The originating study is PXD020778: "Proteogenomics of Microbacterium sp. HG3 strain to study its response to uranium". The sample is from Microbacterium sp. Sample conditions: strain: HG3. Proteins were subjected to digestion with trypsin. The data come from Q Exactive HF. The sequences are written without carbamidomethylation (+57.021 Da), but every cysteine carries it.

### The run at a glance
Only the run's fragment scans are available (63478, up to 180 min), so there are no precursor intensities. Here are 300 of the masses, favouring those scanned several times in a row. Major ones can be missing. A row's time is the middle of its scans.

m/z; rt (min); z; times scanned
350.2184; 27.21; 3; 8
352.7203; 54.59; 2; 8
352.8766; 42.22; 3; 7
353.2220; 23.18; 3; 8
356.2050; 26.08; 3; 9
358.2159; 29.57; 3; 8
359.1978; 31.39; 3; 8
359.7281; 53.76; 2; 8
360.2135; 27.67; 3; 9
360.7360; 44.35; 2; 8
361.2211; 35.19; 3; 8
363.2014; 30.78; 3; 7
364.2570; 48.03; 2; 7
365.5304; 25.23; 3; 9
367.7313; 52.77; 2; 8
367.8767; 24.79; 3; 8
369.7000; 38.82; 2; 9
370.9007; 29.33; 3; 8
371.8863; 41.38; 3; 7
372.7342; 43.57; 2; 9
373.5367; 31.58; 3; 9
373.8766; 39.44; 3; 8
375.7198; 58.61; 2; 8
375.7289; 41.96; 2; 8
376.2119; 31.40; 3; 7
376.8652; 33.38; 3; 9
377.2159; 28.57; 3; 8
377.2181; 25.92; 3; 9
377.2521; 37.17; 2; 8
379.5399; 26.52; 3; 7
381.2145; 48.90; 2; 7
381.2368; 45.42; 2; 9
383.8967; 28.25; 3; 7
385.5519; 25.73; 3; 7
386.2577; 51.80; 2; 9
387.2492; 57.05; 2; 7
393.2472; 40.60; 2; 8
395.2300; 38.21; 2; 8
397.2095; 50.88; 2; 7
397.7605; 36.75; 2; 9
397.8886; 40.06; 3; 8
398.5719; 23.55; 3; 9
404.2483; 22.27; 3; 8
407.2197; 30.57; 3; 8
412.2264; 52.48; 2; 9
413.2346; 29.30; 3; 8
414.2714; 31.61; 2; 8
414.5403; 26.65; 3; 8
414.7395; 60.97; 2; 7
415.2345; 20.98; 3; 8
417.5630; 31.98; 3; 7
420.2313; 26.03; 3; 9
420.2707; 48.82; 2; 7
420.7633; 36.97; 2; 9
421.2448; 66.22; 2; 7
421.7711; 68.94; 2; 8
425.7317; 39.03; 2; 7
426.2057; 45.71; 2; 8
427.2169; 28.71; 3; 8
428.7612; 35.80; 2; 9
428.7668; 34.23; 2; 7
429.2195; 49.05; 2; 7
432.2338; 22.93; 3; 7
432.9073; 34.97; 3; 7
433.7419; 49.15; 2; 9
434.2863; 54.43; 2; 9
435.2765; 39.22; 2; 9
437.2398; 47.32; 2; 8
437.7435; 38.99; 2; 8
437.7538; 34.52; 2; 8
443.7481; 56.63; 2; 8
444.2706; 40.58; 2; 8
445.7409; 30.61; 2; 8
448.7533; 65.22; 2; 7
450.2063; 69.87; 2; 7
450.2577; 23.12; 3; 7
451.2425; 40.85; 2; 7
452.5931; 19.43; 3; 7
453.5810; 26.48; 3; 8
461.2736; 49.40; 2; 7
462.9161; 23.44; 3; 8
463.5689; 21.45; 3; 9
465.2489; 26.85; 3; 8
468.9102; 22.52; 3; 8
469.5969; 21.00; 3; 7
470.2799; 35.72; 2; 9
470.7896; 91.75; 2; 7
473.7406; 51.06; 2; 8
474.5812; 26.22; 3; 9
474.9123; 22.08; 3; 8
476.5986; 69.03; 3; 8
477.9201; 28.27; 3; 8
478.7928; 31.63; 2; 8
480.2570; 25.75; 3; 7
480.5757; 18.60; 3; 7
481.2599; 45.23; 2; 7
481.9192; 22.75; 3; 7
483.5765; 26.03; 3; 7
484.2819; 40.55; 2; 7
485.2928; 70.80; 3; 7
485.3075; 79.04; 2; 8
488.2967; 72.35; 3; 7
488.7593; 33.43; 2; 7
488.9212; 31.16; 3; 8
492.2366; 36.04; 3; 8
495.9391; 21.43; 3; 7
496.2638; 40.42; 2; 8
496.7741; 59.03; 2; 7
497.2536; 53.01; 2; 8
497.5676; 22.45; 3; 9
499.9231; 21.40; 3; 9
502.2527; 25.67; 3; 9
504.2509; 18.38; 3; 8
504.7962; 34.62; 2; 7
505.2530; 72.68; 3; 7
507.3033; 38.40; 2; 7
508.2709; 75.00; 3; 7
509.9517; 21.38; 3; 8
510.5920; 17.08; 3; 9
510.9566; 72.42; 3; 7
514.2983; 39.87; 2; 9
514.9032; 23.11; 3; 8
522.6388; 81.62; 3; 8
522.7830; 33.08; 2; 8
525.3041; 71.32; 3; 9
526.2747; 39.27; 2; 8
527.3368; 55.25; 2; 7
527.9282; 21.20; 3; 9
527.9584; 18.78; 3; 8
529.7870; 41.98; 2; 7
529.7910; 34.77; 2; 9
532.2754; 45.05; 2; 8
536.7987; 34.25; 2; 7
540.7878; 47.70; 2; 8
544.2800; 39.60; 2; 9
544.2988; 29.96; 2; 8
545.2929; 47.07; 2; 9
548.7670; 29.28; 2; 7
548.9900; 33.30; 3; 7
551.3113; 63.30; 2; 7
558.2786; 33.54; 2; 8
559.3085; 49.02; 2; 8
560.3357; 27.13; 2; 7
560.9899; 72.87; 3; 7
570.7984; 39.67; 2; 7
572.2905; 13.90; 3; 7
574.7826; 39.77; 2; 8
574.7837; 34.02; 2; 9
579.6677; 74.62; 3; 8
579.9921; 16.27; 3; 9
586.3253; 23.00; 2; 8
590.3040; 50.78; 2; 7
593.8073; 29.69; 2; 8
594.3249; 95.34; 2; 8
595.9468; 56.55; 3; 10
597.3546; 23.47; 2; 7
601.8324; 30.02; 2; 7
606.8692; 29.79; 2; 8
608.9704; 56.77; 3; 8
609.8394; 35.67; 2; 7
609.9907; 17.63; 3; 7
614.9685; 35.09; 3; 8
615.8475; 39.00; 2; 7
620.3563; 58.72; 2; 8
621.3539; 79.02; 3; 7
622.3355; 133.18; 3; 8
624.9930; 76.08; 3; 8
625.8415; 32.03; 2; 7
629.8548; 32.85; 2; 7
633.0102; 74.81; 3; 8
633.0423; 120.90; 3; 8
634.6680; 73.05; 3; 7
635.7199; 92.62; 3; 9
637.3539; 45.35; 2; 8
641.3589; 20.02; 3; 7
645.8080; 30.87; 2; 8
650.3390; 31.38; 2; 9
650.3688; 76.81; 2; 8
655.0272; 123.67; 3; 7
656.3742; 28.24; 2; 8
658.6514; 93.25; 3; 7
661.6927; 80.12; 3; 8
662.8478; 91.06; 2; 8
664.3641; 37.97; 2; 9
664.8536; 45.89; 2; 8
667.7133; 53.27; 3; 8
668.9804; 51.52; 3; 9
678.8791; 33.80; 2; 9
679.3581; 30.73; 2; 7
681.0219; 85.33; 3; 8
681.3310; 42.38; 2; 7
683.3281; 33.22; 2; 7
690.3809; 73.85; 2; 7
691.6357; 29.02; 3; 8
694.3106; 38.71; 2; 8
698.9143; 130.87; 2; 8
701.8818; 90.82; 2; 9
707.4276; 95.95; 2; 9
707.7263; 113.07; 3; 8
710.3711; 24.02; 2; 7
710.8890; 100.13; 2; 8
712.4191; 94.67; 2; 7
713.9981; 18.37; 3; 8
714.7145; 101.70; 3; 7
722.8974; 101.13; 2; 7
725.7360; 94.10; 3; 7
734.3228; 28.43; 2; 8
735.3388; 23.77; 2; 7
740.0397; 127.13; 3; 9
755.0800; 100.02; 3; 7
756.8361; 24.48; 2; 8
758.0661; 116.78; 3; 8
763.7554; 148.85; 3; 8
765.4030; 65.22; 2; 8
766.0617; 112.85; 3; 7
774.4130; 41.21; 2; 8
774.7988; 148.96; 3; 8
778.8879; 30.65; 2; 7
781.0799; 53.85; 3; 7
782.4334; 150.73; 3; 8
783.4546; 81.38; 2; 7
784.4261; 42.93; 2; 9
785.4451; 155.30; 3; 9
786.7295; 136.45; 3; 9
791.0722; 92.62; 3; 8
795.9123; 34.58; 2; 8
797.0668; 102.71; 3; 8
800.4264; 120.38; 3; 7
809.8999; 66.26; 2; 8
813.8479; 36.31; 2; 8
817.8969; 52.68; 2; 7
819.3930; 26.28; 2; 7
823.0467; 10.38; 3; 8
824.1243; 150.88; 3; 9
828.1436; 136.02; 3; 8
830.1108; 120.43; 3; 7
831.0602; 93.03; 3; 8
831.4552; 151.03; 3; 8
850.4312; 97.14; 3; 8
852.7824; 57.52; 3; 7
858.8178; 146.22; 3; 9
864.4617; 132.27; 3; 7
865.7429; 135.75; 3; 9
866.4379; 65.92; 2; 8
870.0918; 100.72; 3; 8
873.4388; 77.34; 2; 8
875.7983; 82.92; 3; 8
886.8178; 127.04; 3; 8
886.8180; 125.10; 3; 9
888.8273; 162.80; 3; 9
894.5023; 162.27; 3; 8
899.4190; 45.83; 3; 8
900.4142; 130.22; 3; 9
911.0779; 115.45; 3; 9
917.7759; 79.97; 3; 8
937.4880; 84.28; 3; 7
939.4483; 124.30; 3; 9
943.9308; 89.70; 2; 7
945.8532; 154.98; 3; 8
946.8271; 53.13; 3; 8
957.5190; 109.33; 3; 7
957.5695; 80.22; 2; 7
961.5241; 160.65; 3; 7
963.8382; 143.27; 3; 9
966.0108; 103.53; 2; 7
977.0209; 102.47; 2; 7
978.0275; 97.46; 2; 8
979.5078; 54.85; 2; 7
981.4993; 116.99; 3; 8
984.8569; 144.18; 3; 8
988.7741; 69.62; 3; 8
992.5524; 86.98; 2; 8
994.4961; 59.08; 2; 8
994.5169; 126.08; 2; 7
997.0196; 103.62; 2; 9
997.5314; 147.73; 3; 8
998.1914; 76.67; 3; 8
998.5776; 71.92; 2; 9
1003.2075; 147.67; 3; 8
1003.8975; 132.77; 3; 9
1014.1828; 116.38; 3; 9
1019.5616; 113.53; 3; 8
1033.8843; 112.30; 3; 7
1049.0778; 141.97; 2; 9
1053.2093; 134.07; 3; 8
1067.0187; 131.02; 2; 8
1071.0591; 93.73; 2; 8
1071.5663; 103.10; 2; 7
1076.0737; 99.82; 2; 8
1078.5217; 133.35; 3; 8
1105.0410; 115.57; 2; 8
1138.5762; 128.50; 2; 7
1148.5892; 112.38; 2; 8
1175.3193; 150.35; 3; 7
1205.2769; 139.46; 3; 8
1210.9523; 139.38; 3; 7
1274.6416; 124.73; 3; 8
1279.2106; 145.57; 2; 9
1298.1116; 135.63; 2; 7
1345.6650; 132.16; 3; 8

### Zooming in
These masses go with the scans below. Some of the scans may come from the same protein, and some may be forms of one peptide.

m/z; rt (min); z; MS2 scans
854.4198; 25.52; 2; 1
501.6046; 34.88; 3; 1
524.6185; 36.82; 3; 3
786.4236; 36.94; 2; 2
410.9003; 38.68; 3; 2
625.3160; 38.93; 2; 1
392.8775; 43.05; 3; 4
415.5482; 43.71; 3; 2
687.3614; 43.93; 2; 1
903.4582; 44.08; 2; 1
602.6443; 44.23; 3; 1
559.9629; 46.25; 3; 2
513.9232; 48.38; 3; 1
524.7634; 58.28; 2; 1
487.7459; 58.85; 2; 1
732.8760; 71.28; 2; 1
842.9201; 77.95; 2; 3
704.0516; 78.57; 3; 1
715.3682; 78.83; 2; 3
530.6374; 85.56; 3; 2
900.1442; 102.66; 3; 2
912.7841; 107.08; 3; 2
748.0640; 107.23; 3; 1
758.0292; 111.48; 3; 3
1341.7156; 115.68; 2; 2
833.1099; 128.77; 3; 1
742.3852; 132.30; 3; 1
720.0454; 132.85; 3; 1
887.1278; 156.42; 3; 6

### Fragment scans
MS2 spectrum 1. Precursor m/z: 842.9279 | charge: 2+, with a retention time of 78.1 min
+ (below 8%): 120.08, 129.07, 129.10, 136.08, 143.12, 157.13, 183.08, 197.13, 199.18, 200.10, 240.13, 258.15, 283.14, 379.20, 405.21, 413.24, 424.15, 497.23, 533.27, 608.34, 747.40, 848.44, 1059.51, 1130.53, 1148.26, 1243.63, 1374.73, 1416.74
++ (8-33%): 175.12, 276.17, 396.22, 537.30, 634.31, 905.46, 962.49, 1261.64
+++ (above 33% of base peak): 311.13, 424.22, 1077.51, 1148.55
Marked peaks: 311.13 [b3] | 424.22 [b4] | 1148.55 [y11] | 1077.51 [y10] | 962.49 [y9] | 396.22 [a4] | 1261.64 [y12] | 537.30 [b5] | 634.31 [y5] | 175.12 [y1] | 276.17 [y2] | 905.46 [y8] | 1130.53 [y11-H2O] | 1059.51 [y10-H2O] | 747.40 [y6] | 283.14 [a3] | 608.34 [b6] | 405.21 [y3] | 533.27 [y4] | 848.44 [y7] | 183.08 [b2] | 200.10 [int. AQ] | 1243.63 [y12-H2O] | 1374.73 [y13] | 258.15 [y2-H2O] | 413.24 [int. ILAD]
Rank 1: [-17.0265]-QAQILADGGTITQETR
Confidence: very strong
Protein: Aspartyl/glutamyl-tRNA(Asn/Gln) amidotransferase subunit B (gatB, A0A4Y4B2E5, Microbacterium maritypicum)

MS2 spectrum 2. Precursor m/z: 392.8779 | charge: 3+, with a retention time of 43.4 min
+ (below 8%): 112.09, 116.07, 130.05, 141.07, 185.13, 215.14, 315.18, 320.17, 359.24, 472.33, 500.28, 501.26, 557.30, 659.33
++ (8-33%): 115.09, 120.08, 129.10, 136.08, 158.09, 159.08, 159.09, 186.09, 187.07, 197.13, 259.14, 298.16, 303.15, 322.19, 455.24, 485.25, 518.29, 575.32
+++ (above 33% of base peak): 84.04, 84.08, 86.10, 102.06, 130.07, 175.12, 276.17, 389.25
Marked peaks: 86.10 [imm. L/I] | 175.12 [y1] | 389.25 [y3] | 84.08 [imm. K-NH3] | 276.17 [y2] | 84.04 [imm. E-H2O] | 102.06 [imm. E] | 575.32 [y5] | 518.29 [y4] | 259.14 [y2-NH3] | 159.08 [int. TG] | 159.09 [imm. W] | 187.07 [int. GE] | 158.09 [b2^2+] | 298.16 [b2-NH3] | 197.13 [int. IT-H2O] | 500.28 [y4-H2O] | 501.26 [b3] | 557.30 [y5-H2O] | 141.07 [int. TG-H2O] | 315.18 [b2] | 215.14 [int. IT] | 112.09 [imm. R-NH3] | 659.33 [b5]
Rank 1: KWWTGEITR
Confidence: very strong
Protein: a variant or close relative of Aspartyl/glutamyl-tRNA(Asn/Gln) amidotransferase subunit B (gatB, A0A4Y4B2E5, Microbacterium maritypicum)

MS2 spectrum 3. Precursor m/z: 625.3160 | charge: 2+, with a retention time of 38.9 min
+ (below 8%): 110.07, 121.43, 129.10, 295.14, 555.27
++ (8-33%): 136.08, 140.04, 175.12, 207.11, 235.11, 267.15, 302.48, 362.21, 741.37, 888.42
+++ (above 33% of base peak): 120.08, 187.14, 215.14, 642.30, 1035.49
Marked peaks: 187.14 [a2] | 120.08 [imm. F] | 215.14 [b2] | 1035.49 [y8] | 642.30 [y5] | 741.37 [y6] | 888.42 [y7] | 175.12 [y1] | 267.15 [int. FF-CO] | 362.21 [b3] | 295.14 [int. FF] | 110.07 [imm. H] | 555.27 [y4]
Rank 1: TLFFVSHNER
Confidence: strong
Protein: ABC transporter ATP-binding protein (NMQ05_11410, A0ACD4B2B2, Microbacterium maritypicum)

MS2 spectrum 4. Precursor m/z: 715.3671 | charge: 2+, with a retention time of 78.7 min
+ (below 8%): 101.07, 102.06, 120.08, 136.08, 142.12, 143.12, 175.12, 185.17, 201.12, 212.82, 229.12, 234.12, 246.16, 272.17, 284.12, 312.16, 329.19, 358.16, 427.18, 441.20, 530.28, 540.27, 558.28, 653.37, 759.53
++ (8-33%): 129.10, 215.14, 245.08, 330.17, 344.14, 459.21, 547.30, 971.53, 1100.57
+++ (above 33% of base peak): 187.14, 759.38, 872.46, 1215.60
Marked peaks: 187.14 [a2] | 759.38 [y7] | 872.46 [y8] | 1215.60 [y11] | 547.30 [y5] | 245.08 [int. DE] | 215.14 [b2] | 344.14 [int. DEV] | 330.17 [b3] | 971.53 [y9] | 459.21 [b4] | 1100.57 [y10] | 540.27 [b5-H2O] | 175.12 [y1] | 120.08 [imm. F] | 441.20 [b4-H2O] | 229.12 [int. ID] | 558.28 [b5] | 530.28 [a5] | 201.12 [int. ID-CO] | 312.16 [y3-NH3] | 284.12 [int. PDA] | 329.19 [y3] | 358.16 [int. IDE] | 102.06 [imm. E]
Rank 1: TIDEVLPDAFGPR
Confidence: very strong
Protein: Cytidine deaminase (F6W70_15160, A0AAD3ZY65, Microbacterium maritypicum)

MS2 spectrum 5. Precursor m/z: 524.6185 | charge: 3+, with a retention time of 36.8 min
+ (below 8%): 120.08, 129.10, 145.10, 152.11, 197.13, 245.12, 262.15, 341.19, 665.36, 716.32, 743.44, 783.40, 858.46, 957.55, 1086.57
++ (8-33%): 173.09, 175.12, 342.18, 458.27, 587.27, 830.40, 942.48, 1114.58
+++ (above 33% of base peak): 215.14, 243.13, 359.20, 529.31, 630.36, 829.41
Marked peaks: 359.20 [y3] | 215.14 [a2] | 829.41 [b7] | 529.31 [y5] | 630.36 [y6] | 243.13 [b2] | 458.27 [y4] | 175.12 [y1] | 342.18 [y3-NH3] | 1114.58 [b10] | 942.48 [b8] | 173.09 [int. TA] | 743.44 [y7] | 665.36 [y12^2+] | 262.15 [y2] | 145.10 [int. TA-CO] | 197.13 [int. VP] | 245.12 [y2-NH3] | 957.55 [y9] | 341.19 [y3-H2O]
Rank 1: LESERVDITAVPSR
Confidence: very strong

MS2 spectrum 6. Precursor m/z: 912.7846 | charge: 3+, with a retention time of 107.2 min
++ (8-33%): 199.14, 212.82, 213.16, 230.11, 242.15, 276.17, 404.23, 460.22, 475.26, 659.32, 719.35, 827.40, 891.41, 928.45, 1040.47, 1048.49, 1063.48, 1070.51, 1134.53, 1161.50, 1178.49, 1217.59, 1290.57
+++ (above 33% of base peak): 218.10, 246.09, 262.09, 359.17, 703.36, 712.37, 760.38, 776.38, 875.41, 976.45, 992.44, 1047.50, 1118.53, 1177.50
Marked peaks: -
Rank 1: no confident match

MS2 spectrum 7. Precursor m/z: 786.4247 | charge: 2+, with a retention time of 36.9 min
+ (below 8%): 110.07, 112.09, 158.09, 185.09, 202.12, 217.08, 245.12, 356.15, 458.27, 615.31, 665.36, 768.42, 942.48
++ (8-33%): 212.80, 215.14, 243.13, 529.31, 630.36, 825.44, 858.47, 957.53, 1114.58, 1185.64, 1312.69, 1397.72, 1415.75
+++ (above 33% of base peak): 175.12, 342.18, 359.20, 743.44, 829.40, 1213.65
Same neutral mass as scan 5, at another charge and at about the same time. The peaks in common include scan 5's y1, y3, y4, y5, y6, y7, y9 and y12^2+.
Marked peaks: 743.44 [y7] | 829.40 [b7] | 359.20 [y3] | 342.18 [y3-NH3] | 175.12 [y1] | 1213.65 [b11] | 858.47 [y8] | 957.53 [y9] | 215.14 [a2] | 1114.58 [b10] | 1397.72 [b13] | 1312.69 [y12-NH3] | 243.13 [b2] | 630.36 [y6] | 529.31 [y5] | 615.31 [b5] | 458.27 [y4] | 185.09 [int. PS] | 158.09 [y1-NH3] | 942.48 [b8] | 665.36 [y12^2+] | 112.09 [imm. R-NH3] | 245.12 [y2-NH3] | 217.08 [int. ES]
Rank 1: LESERVDITAVPSR
Confidence: very strong

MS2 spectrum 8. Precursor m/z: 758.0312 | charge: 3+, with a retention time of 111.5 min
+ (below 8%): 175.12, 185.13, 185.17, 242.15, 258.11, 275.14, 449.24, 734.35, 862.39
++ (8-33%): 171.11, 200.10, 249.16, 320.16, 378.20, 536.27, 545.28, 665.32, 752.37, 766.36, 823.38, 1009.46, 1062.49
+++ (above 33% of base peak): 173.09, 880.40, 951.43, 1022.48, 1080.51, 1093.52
Marked peaks: 880.40 [y10] | 1080.51 [b10] | 1093.52 [y13] | 951.43 [y11] | 173.09 [b2] | 1022.48 [y12] | 823.38 [y9] | 536.27 [y6] | 320.16 [b3] | 1062.49 [b10-H2O] | 378.20 [y4] | 766.36 [y8] | 1009.46 [b9] | 171.11 [int. AV] | 752.37 [b7] | 200.10 [int. QA] | 665.32 [y7] | 449.24 [y5] | 862.39 [y10-H2O] | 242.15 [int. AVA] | 734.35 [b7-H2O] | 258.11 [int. EQ]
Rank 1: TAFFDAVEQAVAAAGGTESASGSK
Confidence: very strong

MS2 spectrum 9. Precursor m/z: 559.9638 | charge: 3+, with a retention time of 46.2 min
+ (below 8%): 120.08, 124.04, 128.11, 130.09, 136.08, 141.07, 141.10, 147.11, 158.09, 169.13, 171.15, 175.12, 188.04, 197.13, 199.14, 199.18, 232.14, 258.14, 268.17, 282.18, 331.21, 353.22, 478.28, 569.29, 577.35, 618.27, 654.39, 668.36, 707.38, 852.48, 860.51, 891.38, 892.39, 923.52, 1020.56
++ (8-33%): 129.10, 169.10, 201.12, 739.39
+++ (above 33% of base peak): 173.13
Marked peaks: 173.13 [a2] | 739.39 [y14^2+] | 201.12 [b2] | 860.51 [y8] | 175.12 [y1] | 707.38 [y14-CH4SO^2+] | 120.08 [imm. F] | 258.14 [b3] | 171.15 [int. VV-CO] | 478.28 [y4] | 199.14 [int. VV] | 331.21 [y3] | 577.35 [y5] | 158.09 [y1-NH3] | 232.14 [y2]
Rank 1: SIGM[+15.9949]DAARPSVVFVGR
Confidence: very strong

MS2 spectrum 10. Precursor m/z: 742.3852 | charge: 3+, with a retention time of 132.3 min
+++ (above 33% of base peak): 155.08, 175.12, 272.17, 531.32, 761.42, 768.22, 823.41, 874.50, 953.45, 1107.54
Marked peaks: 761.42 [y7] | 175.12 [y1] | 1107.54 [b10] | 953.45 [b8] | 531.32 [y5] | 874.50 [y8] | 155.08 [int. PG]
Rank 1: [-17.0265]-QLLFEHAMPGMLLETVSGIR
Confidence: strong
Protein: Cytidine deaminase (F6W70_15160, A0AAD3ZY65, Microbacterium maritypicum)

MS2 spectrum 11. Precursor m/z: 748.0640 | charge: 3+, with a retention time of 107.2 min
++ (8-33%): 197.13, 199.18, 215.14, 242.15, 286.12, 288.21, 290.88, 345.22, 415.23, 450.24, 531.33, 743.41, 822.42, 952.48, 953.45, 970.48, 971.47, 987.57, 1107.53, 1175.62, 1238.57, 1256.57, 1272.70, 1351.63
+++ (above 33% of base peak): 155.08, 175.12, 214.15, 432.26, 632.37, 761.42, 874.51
Against scan 10, this peptide measures about 17.04 Da heavier. The peaks in common include that scan's y1, y5, y7 and y8. Shifted by that mass: that scan's b8 to 970.48.
Marked peaks: 761.42 [y7] | 632.37 [y6] | 874.51 [y8] | 155.08 [int. PG] | 432.26 [y4] | 175.12 [y1] | 214.15 [a2] | 970.48 [b8] | 822.42 [b7-NH3] | 1272.70 [y12] | 345.22 [y3] | 531.33 [y5] | 953.45 [b8-NH3] | 952.48 [b8-H2O] | 1107.53 [b10-NH3] | 1238.57 [b11-NH3] | 242.15 [b2] | 743.41 [y7-H2O] | 415.23 [y4-NH3] | 288.21 [y2]
Rank 1: QLLFEHAMPGMLLETVSGIR
Confidence: very strong
Protein: Cytidine deaminase (F6W70_15160, A0AAD3ZY65, Microbacterium maritypicum)

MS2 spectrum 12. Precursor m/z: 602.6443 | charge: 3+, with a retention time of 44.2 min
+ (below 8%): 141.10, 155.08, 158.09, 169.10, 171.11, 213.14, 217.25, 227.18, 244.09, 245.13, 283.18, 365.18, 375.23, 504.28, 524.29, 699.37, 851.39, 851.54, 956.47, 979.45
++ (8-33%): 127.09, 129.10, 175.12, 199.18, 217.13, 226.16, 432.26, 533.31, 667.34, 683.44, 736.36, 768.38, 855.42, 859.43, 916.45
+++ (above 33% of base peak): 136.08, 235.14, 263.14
Marked peaks: 235.14 [a2] | 136.08 [imm. Y] | 263.14 [b2] | 916.45 [y9] | 175.12 [y1] | 533.31 [y5] | 226.16 [int. PK] | 859.43 [y8] | 127.09 [int. GP-CO] | 432.26 [y4] | 155.08 [int. GP] | 283.18 [int. GPK] | 375.23 [y3] | 171.11 [int. GL] | 245.13 [b2-H2O] | 158.09 [y1-NH3]
Rank 1: VYFPTGPKGPNDTGLSR
Confidence: strong
Protein: Aldo/keto reductase family protein (NMQ05_16150, A0ACD4B5G6, Microbacterium maritypicum)
Probable co-eluting peptide: ILQDPDTTFR, 2+, precursor 603.31. Ions: 227.18 [b2] | 524.29 [y4] | 736.36 [y6] | 851.39 [y7] | 979.45 [y8]

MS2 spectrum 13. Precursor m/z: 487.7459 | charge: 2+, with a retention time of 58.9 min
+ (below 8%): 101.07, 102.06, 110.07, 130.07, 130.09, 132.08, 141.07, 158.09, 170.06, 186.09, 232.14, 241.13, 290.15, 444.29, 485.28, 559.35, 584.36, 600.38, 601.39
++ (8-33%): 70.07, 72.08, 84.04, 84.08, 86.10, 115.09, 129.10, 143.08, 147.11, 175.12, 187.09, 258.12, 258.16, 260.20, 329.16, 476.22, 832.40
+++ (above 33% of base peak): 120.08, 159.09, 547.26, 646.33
Marked peaks: 159.09 [imm. W] | 547.26 [y4] | 646.33 [y5] | 72.08 [imm. V] | 175.12 [y1] | 115.09 [a2] | 476.22 [y3] | 329.16 [b3] | 143.08 [b2] | 832.40 [y6] | 258.12 [int. AW] | 158.09 [y1-NH3] | 290.15 [y2]
Rank 1: AAWVAWDR
Confidence: very strong

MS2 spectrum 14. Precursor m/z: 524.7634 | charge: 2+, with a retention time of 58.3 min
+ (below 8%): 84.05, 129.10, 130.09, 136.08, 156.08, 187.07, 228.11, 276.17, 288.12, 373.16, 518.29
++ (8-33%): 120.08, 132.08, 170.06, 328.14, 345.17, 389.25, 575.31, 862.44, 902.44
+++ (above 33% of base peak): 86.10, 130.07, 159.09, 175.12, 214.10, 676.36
Relative to scan 2, this peptide measures about 128.10 Da lighter. Recurring here: that scan's y1, y2, y3, y4 and y5. Moved by the same mass: that scan's b3 to 373.16 (b2 here).
Marked peaks: 676.36 [y6] | 159.09 [imm. W] | 86.10 [imm. L/I] | 175.12 [y1] | 575.31 [y5] | 862.44 [y7] | 345.17 [a2] | 389.25 [y3] | 276.17 [y2] | 288.12 [int. TGE] | 373.16 [b2] | 518.29 [y4] | 84.05 [imm. E-H2O] | 187.07 [int. GE]
Rank 1: WWTGEITR
Confidence: very strong
Protein: a variant or close relative of Aspartyl/glutamyl-tRNA(Asn/Gln) amidotransferase subunit B (gatB, A0A4Y4B2E5, Microbacterium maritypicum)

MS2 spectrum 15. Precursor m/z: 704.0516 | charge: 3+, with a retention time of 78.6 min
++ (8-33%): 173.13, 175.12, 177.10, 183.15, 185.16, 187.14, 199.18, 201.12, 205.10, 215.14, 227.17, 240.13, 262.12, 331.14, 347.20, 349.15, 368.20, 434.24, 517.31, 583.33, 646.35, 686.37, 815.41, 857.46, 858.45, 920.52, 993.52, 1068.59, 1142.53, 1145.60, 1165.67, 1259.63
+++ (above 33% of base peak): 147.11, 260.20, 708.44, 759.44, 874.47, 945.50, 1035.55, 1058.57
Marked peaks: 147.11 [y1] | 260.20 [y2] | 708.44 [b6] | 1035.55 [b9] | 227.17 [b2] | 199.18 [a2] | 920.52 [b8]
Rank 1: LLIPRDPDDARDVIMEIK picked at isotope +1
Confidence: strong
Protein: Peptide chain release factor 1 (prfA, A0ACD4B258, Microbacterium maritypicum)

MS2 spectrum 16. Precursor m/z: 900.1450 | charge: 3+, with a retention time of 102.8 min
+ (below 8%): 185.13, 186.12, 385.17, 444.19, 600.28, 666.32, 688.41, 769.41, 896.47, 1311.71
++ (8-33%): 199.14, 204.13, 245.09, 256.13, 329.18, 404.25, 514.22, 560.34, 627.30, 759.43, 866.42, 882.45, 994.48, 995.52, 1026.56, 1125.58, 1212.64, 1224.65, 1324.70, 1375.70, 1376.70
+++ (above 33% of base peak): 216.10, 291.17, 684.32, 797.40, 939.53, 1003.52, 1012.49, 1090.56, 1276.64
Marked peaks: 1003.52 [y10] | 1090.56 [y11] | 1276.64 [y12] | 939.53 [y10-CH4SO] | 291.17 [y3] | 216.10 [int. SQ] | 199.14 [b2] | 404.25 [y4] | 560.34 [y6] | 627.30 [int. PASEEL] | 204.13 [y2] | 1026.56 [y11-CH4SO] | 1376.70 [y13 isotope] | 1375.70 [y13] | 514.22 [int. PASEE] | 759.43 [y8] | 256.13 [int. PAS] | 882.45 [b9] | 329.18 [int. ISQ] | 245.09 [int. PM[+15.9949]] | 444.19 [int. PM[+15.9949]AQ] | 385.17 [int. PASE] | 600.28 [int. PM[+15.9949]AQGV] | 186.12 [y2-H2O]
Rank 1: VVPASEELGISQIVWSPM[+15.9949]AQGVLSGK
Confidence: very strong
Protein: Aldo/keto reductase family protein (NMQ05_16150, A0ACD4B5G6, Microbacterium maritypicum)

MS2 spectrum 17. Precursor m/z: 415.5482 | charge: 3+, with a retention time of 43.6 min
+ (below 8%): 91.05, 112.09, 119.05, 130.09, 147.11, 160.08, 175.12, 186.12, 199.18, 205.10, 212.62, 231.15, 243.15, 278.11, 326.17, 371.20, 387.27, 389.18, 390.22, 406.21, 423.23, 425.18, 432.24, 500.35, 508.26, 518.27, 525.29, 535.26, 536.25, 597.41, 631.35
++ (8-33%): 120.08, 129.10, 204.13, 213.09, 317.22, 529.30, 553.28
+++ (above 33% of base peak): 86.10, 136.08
Marked peaks: 136.08 [imm. Y] | 86.10 [imm. L/I] | 120.08 [imm. F] | 529.30 [y5] | 213.09 [int. PD] | 317.22 [y3] | 129.10 [y1-H2O] | 204.13 [y2] | 553.28 [b4] | 147.11 [y1] | 432.24 [y4] | 536.25 [b4-NH3] | 326.17 [int. PDL] | 130.09 [y1-NH3] | 525.29 [a4] | 186.12 [y2-H2O] | 243.15 [b2] | 425.18 [int. NYF] | 406.21 [b3] | 389.18 [b3-NH3] | 278.11 [int. NY]
Rank 1: KNYFYPDLGK
Confidence: very strong
Protein: Aspartyl/glutamyl-tRNA(Asn/Gln) amidotransferase subunit B (gatB, A0A4Y4B2E5, Microbacterium maritypicum)

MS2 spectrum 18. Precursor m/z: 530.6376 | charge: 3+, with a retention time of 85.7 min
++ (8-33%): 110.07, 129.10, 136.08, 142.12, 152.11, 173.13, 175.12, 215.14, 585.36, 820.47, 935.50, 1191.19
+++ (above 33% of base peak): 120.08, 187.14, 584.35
Marked peaks: 584.35 [y6] | 187.14 [a2] | 215.14 [b2] | 110.07 [imm. H] | 175.12 [y1] | 935.50 [y9] | 820.47 [y8]
Rank 1: LTIDVLDHVPGLAAR
Confidence: strong

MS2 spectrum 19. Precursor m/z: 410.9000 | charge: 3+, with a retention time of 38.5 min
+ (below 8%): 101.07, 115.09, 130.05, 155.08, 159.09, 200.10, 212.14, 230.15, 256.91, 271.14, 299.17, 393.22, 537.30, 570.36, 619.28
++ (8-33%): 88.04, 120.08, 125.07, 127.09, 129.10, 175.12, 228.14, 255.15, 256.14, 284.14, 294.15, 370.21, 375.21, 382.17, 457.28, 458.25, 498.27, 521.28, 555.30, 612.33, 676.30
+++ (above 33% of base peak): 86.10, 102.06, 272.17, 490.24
Marked peaks: 86.10 [imm. L/I] | 458.25 [y10-NH3^2+] | 521.28 [y5] | 457.28 [y5-CH4SO] | 228.14 [b2] | 370.21 [b4] | 498.27 [b6] | 294.15 [y2] | 129.10 [y1-H2O] | 230.15 [y2-CH4SO] | 271.14 [int. QAA] | 393.22 [y3] | 570.36 [y6-CH4SO] | 101.07 [imm. Q] | 299.17 [b3] | 200.10 [int. AAG]
Rank 1: VQAAGAVIGAVM[+15.9949]K
Confidence: very strong
Protein: Aspartyl/glutamyl-tRNA(Asn/Gln) amidotransferase subunit B (gatB, A0A4Y4B2E5, Microbacterium maritypicum)
Probable co-eluting peptide: RAFDEGPWPR, 3+, precursor 410.87. Ions: 175.12 [y1] | 272.17 [y2] | 375.21 [b3] | 490.24 [b4] | 555.30 [y4] | 612.33 [y5] | 619.28 [b5] | 676.30 [b6]

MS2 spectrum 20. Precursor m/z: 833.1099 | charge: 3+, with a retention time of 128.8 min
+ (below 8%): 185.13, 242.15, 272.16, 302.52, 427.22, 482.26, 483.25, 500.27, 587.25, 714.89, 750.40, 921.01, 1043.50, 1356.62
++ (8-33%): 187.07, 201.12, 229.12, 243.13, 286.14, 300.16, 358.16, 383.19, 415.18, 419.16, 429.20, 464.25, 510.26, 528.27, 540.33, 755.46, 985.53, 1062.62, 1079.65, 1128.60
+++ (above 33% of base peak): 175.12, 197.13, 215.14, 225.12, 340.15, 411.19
Marked peaks: 215.14 [a2] | 340.15 [b3-H2O] | 411.19 [b4-H2O] | 225.12 [b2-H2O] | 175.12 [y1] | 358.16 [b3] | 1079.65 [y9] | 540.33 [y9^2+] | 429.20 [b4] | 229.12 [int. ID] | 243.13 [b2] | 510.26 [b5-H2O] | 187.07 [int. DA] | 985.53 [y17^2+] | 286.14 [int. DAV] | 415.18 [int. DAVE] | 1062.62 [y9-NH3] | 300.16 [int. IDA] | 528.27 [b5] | 201.12 [int. ID-CO] | 755.46 [y6] | 185.13 [int. LA] | 714.89 [y12^2+] | 921.01 [y16^2+] | 500.27 [a5] | 750.40 [y13^2+]
Rank 1: EIDAVEDLLAYADPARPLAWLR
Confidence: strong

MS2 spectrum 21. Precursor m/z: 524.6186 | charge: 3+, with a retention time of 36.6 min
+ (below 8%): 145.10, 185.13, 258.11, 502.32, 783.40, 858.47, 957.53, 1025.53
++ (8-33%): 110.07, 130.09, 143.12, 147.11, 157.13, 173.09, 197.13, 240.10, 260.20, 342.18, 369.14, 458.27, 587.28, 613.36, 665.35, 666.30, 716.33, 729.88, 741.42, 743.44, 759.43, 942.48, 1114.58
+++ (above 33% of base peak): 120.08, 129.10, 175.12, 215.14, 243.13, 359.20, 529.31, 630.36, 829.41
The same precursor as scan 5 and at about the same time. Recurring here: that scan's y1, y3, y4, y5, y6, y7, y9 and y12^2+.
Marked peaks: 359.20 [y3] | 215.14 [a2] | 529.31 [y5] | 829.41 [b7] | 630.36 [y6] | 243.13 [b2] | 175.12 [y1] | 458.27 [y4] | 342.18 [y3-NH3] | 743.44 [y7] | 665.35 [y12^2+] | 173.09 [int. TA] | 1114.58 [b10] | 197.13 [int. VP] | 942.48 [b8] | 729.88 [y13^2+] | 145.10 [int. TA-CO] | 858.47 [y8] | 1025.53 [b9-H2O] | 957.53 [y9]
Rank 1: LESERVDITAVPSR
Confidence: very strong

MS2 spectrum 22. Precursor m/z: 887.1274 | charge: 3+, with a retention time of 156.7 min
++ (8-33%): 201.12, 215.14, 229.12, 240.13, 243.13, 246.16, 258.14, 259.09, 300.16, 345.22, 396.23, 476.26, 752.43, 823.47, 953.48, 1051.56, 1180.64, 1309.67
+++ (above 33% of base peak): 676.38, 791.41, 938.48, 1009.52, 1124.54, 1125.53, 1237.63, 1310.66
Marked peaks: 1124.54 [y10] | 1009.52 [y9] | 791.41 [y7] | 1237.63 [y11] | 676.38 [y6] | 1309.67 [b12] | 476.26 [y4] | 259.09 [int. EE] | 246.16 [y2] | 229.12 [b2] | 243.13 [int. LE] | 345.22 [y3] | 1051.56 [b10] | 300.16 [int. DAL] | 240.13 [int. EK-H2O] | 1180.64 [b11] | 215.14 [int. LE-CO] | 201.12 [a2] | 752.43 [b7] | 396.23 [int. PQAV] | 258.14 [int. EK]
Rank 1: VEKPQAVDALEEIIDAFDSIMVAR
Confidence: very strong

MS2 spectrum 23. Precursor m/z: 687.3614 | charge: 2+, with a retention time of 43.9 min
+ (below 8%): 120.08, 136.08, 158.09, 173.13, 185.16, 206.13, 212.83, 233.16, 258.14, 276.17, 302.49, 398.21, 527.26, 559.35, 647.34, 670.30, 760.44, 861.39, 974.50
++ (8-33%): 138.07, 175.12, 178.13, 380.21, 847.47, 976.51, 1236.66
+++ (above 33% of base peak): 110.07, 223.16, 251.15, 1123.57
Marked peaks: 223.16 [a2] | 1123.57 [y10] | 110.07 [imm. H] | 251.15 [b2] | 1236.66 [y11] | 976.51 [y9] | 847.47 [y8] | 380.21 [b3-H2O] | 175.12 [y1] | 647.34 [y6] | 120.08 [imm. F] | 398.21 [b3] | 760.44 [y7] | 258.14 [int. GSL] | 158.09 [y1-NH3] | 527.26 [b4] | 276.17 [y2]
Rank 1: HIFESINGSLTR
Confidence: very strong
Protein: Aldo/keto reductase family protein (NMQ05_16150, A0ACD4B5G6, Microbacterium maritypicum)

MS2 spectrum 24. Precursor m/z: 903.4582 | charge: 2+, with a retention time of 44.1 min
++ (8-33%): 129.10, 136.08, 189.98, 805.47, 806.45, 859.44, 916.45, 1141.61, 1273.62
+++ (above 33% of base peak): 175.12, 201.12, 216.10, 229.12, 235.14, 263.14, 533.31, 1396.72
The same neutral mass as scan 12, in a different charge state and at about the same time. Recurring here: scan 12's b2, y1, y5, y8 and y9.
Marked peaks: 1396.72 [y14] | 263.14 [b2] | 201.12 [int. LS] | 175.12 [y1] | 533.31 [y5] | 235.14 [a2] | 916.45 [y9] | 1141.61 [y11] | 859.44 [y8] | 136.08 [imm. Y] | 1273.62 [b12]
Rank 1: VYFPTGPKGPNDTGLSR
Confidence: strong
Protein: Aldo/keto reductase family protein (NMQ05_16150, A0ACD4B5G6, Microbacterium maritypicum)

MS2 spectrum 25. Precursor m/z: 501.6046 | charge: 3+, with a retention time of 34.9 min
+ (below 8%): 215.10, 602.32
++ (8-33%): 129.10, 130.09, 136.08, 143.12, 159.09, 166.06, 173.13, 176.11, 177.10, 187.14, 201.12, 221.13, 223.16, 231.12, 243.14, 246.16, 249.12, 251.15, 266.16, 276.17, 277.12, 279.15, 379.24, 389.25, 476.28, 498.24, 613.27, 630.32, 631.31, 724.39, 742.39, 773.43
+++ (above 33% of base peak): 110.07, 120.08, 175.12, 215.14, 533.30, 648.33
Marked peaks: 648.33 [y6] | 120.08 [imm. F] | 110.07 [imm. H] | 215.14 [int. LT] | 533.30 [y5] | 175.12 [y1] | 742.39 [b6] | 187.14 [int. LT-CO] | 173.13 [int. SI-CO] | 201.12 [int. SI] | 476.28 [y4] | 276.17 [y2] | 631.31 [y6-NH3] | 251.15 [int. HI] | 724.39 [b6-H2O] | 630.32 [y6-H2O] | 249.12 [int. FE-CO] | 379.24 [b3] | 389.25 [y3] | 266.16 [b2] | 277.12 [int. FE] | 223.16 [int. HI-CO]
Rank 1: KHIFESIN[+0.9840]GSLTR
Confidence: very strong
Protein: Aldo/keto reductase family protein (NMQ05_16150, A0ACD4B5G6, Microbacterium maritypicum)

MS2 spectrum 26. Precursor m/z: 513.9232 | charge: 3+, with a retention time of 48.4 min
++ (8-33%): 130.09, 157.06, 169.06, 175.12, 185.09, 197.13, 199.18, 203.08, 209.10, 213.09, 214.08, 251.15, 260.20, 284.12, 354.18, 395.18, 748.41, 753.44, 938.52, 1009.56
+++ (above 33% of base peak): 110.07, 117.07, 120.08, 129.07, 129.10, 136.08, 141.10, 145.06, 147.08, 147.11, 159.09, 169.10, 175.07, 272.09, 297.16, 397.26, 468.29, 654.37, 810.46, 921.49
Marked peaks: 654.37 [y5] | 810.46 [y7] | 145.06 [b2] | 117.07 [a2] | 110.07 [imm. H] | 169.10 [int. PA] | 297.16 [int. PAQ] | 141.10 [int. PA-CO] | 397.26 [y3] | 129.10 [y1-H2O] | 147.11 [y1] | 468.29 [y4] | 159.09 [imm. W] | 147.08 [int. SS-CO] | 921.49 [y8-NH3] | 175.07 [int. SS] | 214.08 [b3-H2O] | 395.18 [int. WAH] | 938.52 [y8] | 157.06 [int. SS-H2O] | 260.20 [y2] | 251.15 [int. HL] | 130.09 [y1-NH3] | 1009.56 [y9] | 753.44 [y6] | 284.12 [int. DPA] | 213.09 [int. DP] | 185.09 [int. DP-CO] | 354.18 [int. PAQG] | 209.10 [int. AH]
Rank 1: GSSSDPAQGVWAHLK
Confidence: very strong
Protein: Peptide chain release factor 1 (prfA, A0ACD4B258, Microbacterium maritypicum)

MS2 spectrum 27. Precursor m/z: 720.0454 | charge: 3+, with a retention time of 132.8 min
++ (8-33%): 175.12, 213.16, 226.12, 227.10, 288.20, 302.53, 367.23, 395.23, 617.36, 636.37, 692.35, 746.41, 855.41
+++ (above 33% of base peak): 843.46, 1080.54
Marked peaks: 1080.54 [y8] | 855.41 [y6] | 367.23 [a4] | 636.37 [b6] | 175.12 [y1] | 692.35 [y5] | 395.23 [b4]
Rank 1: [-17.0265]-QLGIQLISNQPQYSMLWR
Confidence: strong
Protein: Aldo/keto reductase family protein (NMQ05_16150, A0ACD4B5G6, Microbacterium maritypicum)

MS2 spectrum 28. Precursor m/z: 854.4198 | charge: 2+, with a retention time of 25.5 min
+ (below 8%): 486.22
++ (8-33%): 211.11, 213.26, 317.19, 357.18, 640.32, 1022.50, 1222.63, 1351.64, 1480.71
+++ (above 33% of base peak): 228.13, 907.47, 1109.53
Marked peaks: 907.47 [y9] | 1109.53 [y11] | 228.13 [b2] | 640.32 [y6] | 1222.63 [y12] | 317.19 [y3] | 1480.71 [y14] | 211.11 [b2-NH3] | 357.18 [b3] | 1022.50 [y10] | 486.22 [b4]
Rank 1: VQEELSDPAVHADAAR
Confidence: very strong
Protein: Peptide chain release factor 1 (prfA, A0ACD4B258, Microbacterium maritypicum)

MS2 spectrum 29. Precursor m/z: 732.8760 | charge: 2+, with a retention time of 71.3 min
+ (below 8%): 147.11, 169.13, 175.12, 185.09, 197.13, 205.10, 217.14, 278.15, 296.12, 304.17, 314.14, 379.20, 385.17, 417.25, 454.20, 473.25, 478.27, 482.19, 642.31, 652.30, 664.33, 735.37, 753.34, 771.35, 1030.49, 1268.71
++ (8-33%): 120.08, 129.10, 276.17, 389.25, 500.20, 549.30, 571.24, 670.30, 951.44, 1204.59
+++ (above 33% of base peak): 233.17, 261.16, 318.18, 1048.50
Marked peaks: 318.18 [b3] | 1048.50 [y10] | 233.17 [a2] | 261.16 [b2] | 120.08 [imm. F] | 389.25 [a4] | 129.10 [y1-H2O] | 500.20 [int. PSEAD] | 549.30 [y5] | 951.44 [y9] | 571.24 [int. PSEADA] | 1204.59 [y12] | 379.20 [y3] | 478.27 [y4] | 205.10 [int. FG] | 304.17 [int. FGV] | 735.37 [y7] | 385.17 [int. PSEA] | 314.14 [int. PSE] | 1030.49 [y10-H2O] | 147.11 [y1] | 185.09 [int. PS] | 169.13 [int. VP-CO] | 664.33 [y6] | 197.13 [int. VP] | 278.15 [y2] | 417.25 [b4] | 296.12 [int. PSE-H2O]
Rank 1: IFGVPSEADAVTMK
Confidence: very strong

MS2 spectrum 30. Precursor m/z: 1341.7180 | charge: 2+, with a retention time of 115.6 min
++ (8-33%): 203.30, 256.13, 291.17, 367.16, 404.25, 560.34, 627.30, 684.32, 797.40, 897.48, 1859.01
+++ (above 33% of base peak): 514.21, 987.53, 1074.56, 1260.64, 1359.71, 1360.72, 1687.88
Against scan 16, the neutral mass is about 15.99 Da lighter. Shared peaks include scan 16's y3, y4 and y6. Moved by the same mass: scan 16's y10 to 987.53, y11 to 1074.56, y12 to 1260.64, y13 to 1359.71.
Marked peaks: 1074.56 [y11] | 1260.64 [y12] | 987.53 [y10] | 1687.88 [y16] | 514.21 [int. PASEE] | 1360.72 [y13 isotope] | 1359.71 [y13] | 627.30 [int. PASEEL] | 291.17 [y3] | 560.34 [y6] | 256.13 [int. PAS] | 404.25 [y4]
Rank 1: VVPASEELGISQIVWSPMAQGVLSGK
Confidence: strong
Protein: Aldo/keto reductase family protein (NMQ05_16150, A0ACD4B5G6, Microbacterium maritypicum)

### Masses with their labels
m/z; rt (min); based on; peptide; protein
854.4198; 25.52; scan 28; VQEELSDPAVHADAAR; prfA
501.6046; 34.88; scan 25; KHIFESIN[+0.9840]GSLTR; Aldo/keto reductase family protein (A0ACD4B5G6)
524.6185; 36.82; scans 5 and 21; LESERVDITAVPSR; -
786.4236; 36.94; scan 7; LESERVDITAVPSR; -
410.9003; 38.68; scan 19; VQAAGAVIGAVM[+15.9949]K; gatB
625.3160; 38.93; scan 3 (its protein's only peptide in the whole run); TLFFVSHNER; ABC transporter ATP-binding protein (A0ACD4B2B2) (rests on one peptide)
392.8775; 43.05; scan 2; KWWTGEITR; a variant or close relative of gatB
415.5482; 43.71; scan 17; KNYFYPDLGK; gatB
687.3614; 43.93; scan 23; HIFESINGSLTR; Aldo/keto reductase family protein (A0ACD4B5G6)
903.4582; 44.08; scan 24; VYFPTGPKGPNDTGLSR; Aldo/keto reductase family protein (A0ACD4B5G6)
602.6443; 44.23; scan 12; VYFPTGPKGPNDTGLSR; Aldo/keto reductase family protein (A0ACD4B5G6)
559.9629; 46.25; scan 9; SIGM[+15.9949]DAARPSVVFVGR; -
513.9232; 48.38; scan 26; GSSSDPAQGVWAHLK; prfA
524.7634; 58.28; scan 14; WWTGEITR; a variant or close relative of gatB
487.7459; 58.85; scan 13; AAWVAWDR; -
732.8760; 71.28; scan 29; IFGVPSEADAVTMK; -
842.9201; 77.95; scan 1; [-17.0265]-QAQILADGGTITQETR; gatB
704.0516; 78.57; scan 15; LLIPRDPDDARDVIMEIK picked at isotope +1; prfA
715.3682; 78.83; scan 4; TIDEVLPDAFGPR; Cytidine deaminase (A0AAD3ZY65)
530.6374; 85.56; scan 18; LTIDVLDHVPGLAAR; -
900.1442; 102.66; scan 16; VVPASEELGISQIVWSPM[+15.9949]AQGVLSGK; Aldo/keto reductase family protein (A0ACD4B5G6)
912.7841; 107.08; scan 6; unknown; -
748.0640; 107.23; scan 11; QLLFEHAMPGMLLETVSGIR; Cytidine deaminase (A0AAD3ZY65)
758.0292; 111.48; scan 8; TAFFDAVEQAVAAAGGTESASGSK; -
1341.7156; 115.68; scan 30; VVPASEELGISQIVWSPMAQGVLSGK; Aldo/keto reductase family protein (A0ACD4B5G6)
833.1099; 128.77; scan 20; EIDAVEDLLAYADPARPLAWLR; -
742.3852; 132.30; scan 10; [-17.0265]-QLLFEHAMPGMLLETVSGIR; Cytidine deaminase (A0AAD3ZY65)
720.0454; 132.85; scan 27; [-17.0265]-QLGIQLISNQPQYSMLWR; Aldo/keto reductase family protein (A0ACD4B5G6)
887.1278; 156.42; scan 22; VEKPQAVDALEEIIDAFDSIMVAR; -

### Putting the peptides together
- Scans 1, 2, 14, 17 and 19: 5 peptides of Aspartyl/glutamyl-tRNA(Asn/Gln) amidotransferase subunit B (gatB, A0A4Y4B2E5, Microbacterium maritypicum) or of its close relatives.
- Scans 4, 10 and 11: 2 peptides of Cytidine deaminase (F6W70_15160, A0AAD3ZY65, Microbacterium maritypicum). These scans cover residues 96-128 of its 134 residues.
- Scans 12, 16, 23, 24, 25, 27 and 30: 5 peptides of Aldo/keto reductase family protein (NMQ05_16150, A0ACD4B5G6, Microbacterium maritypicum). These scans cover residues 82-111, 169-186 and 192-217 of its 337 residues.
- Scans 15, 26 and 28: 3 peptides of Peptide chain release factor 1 (prfA, A0ACD4B258, Microbacterium maritypicum). These scans cover residues 15-30, 92-109 and 161-175 of its 359 residues.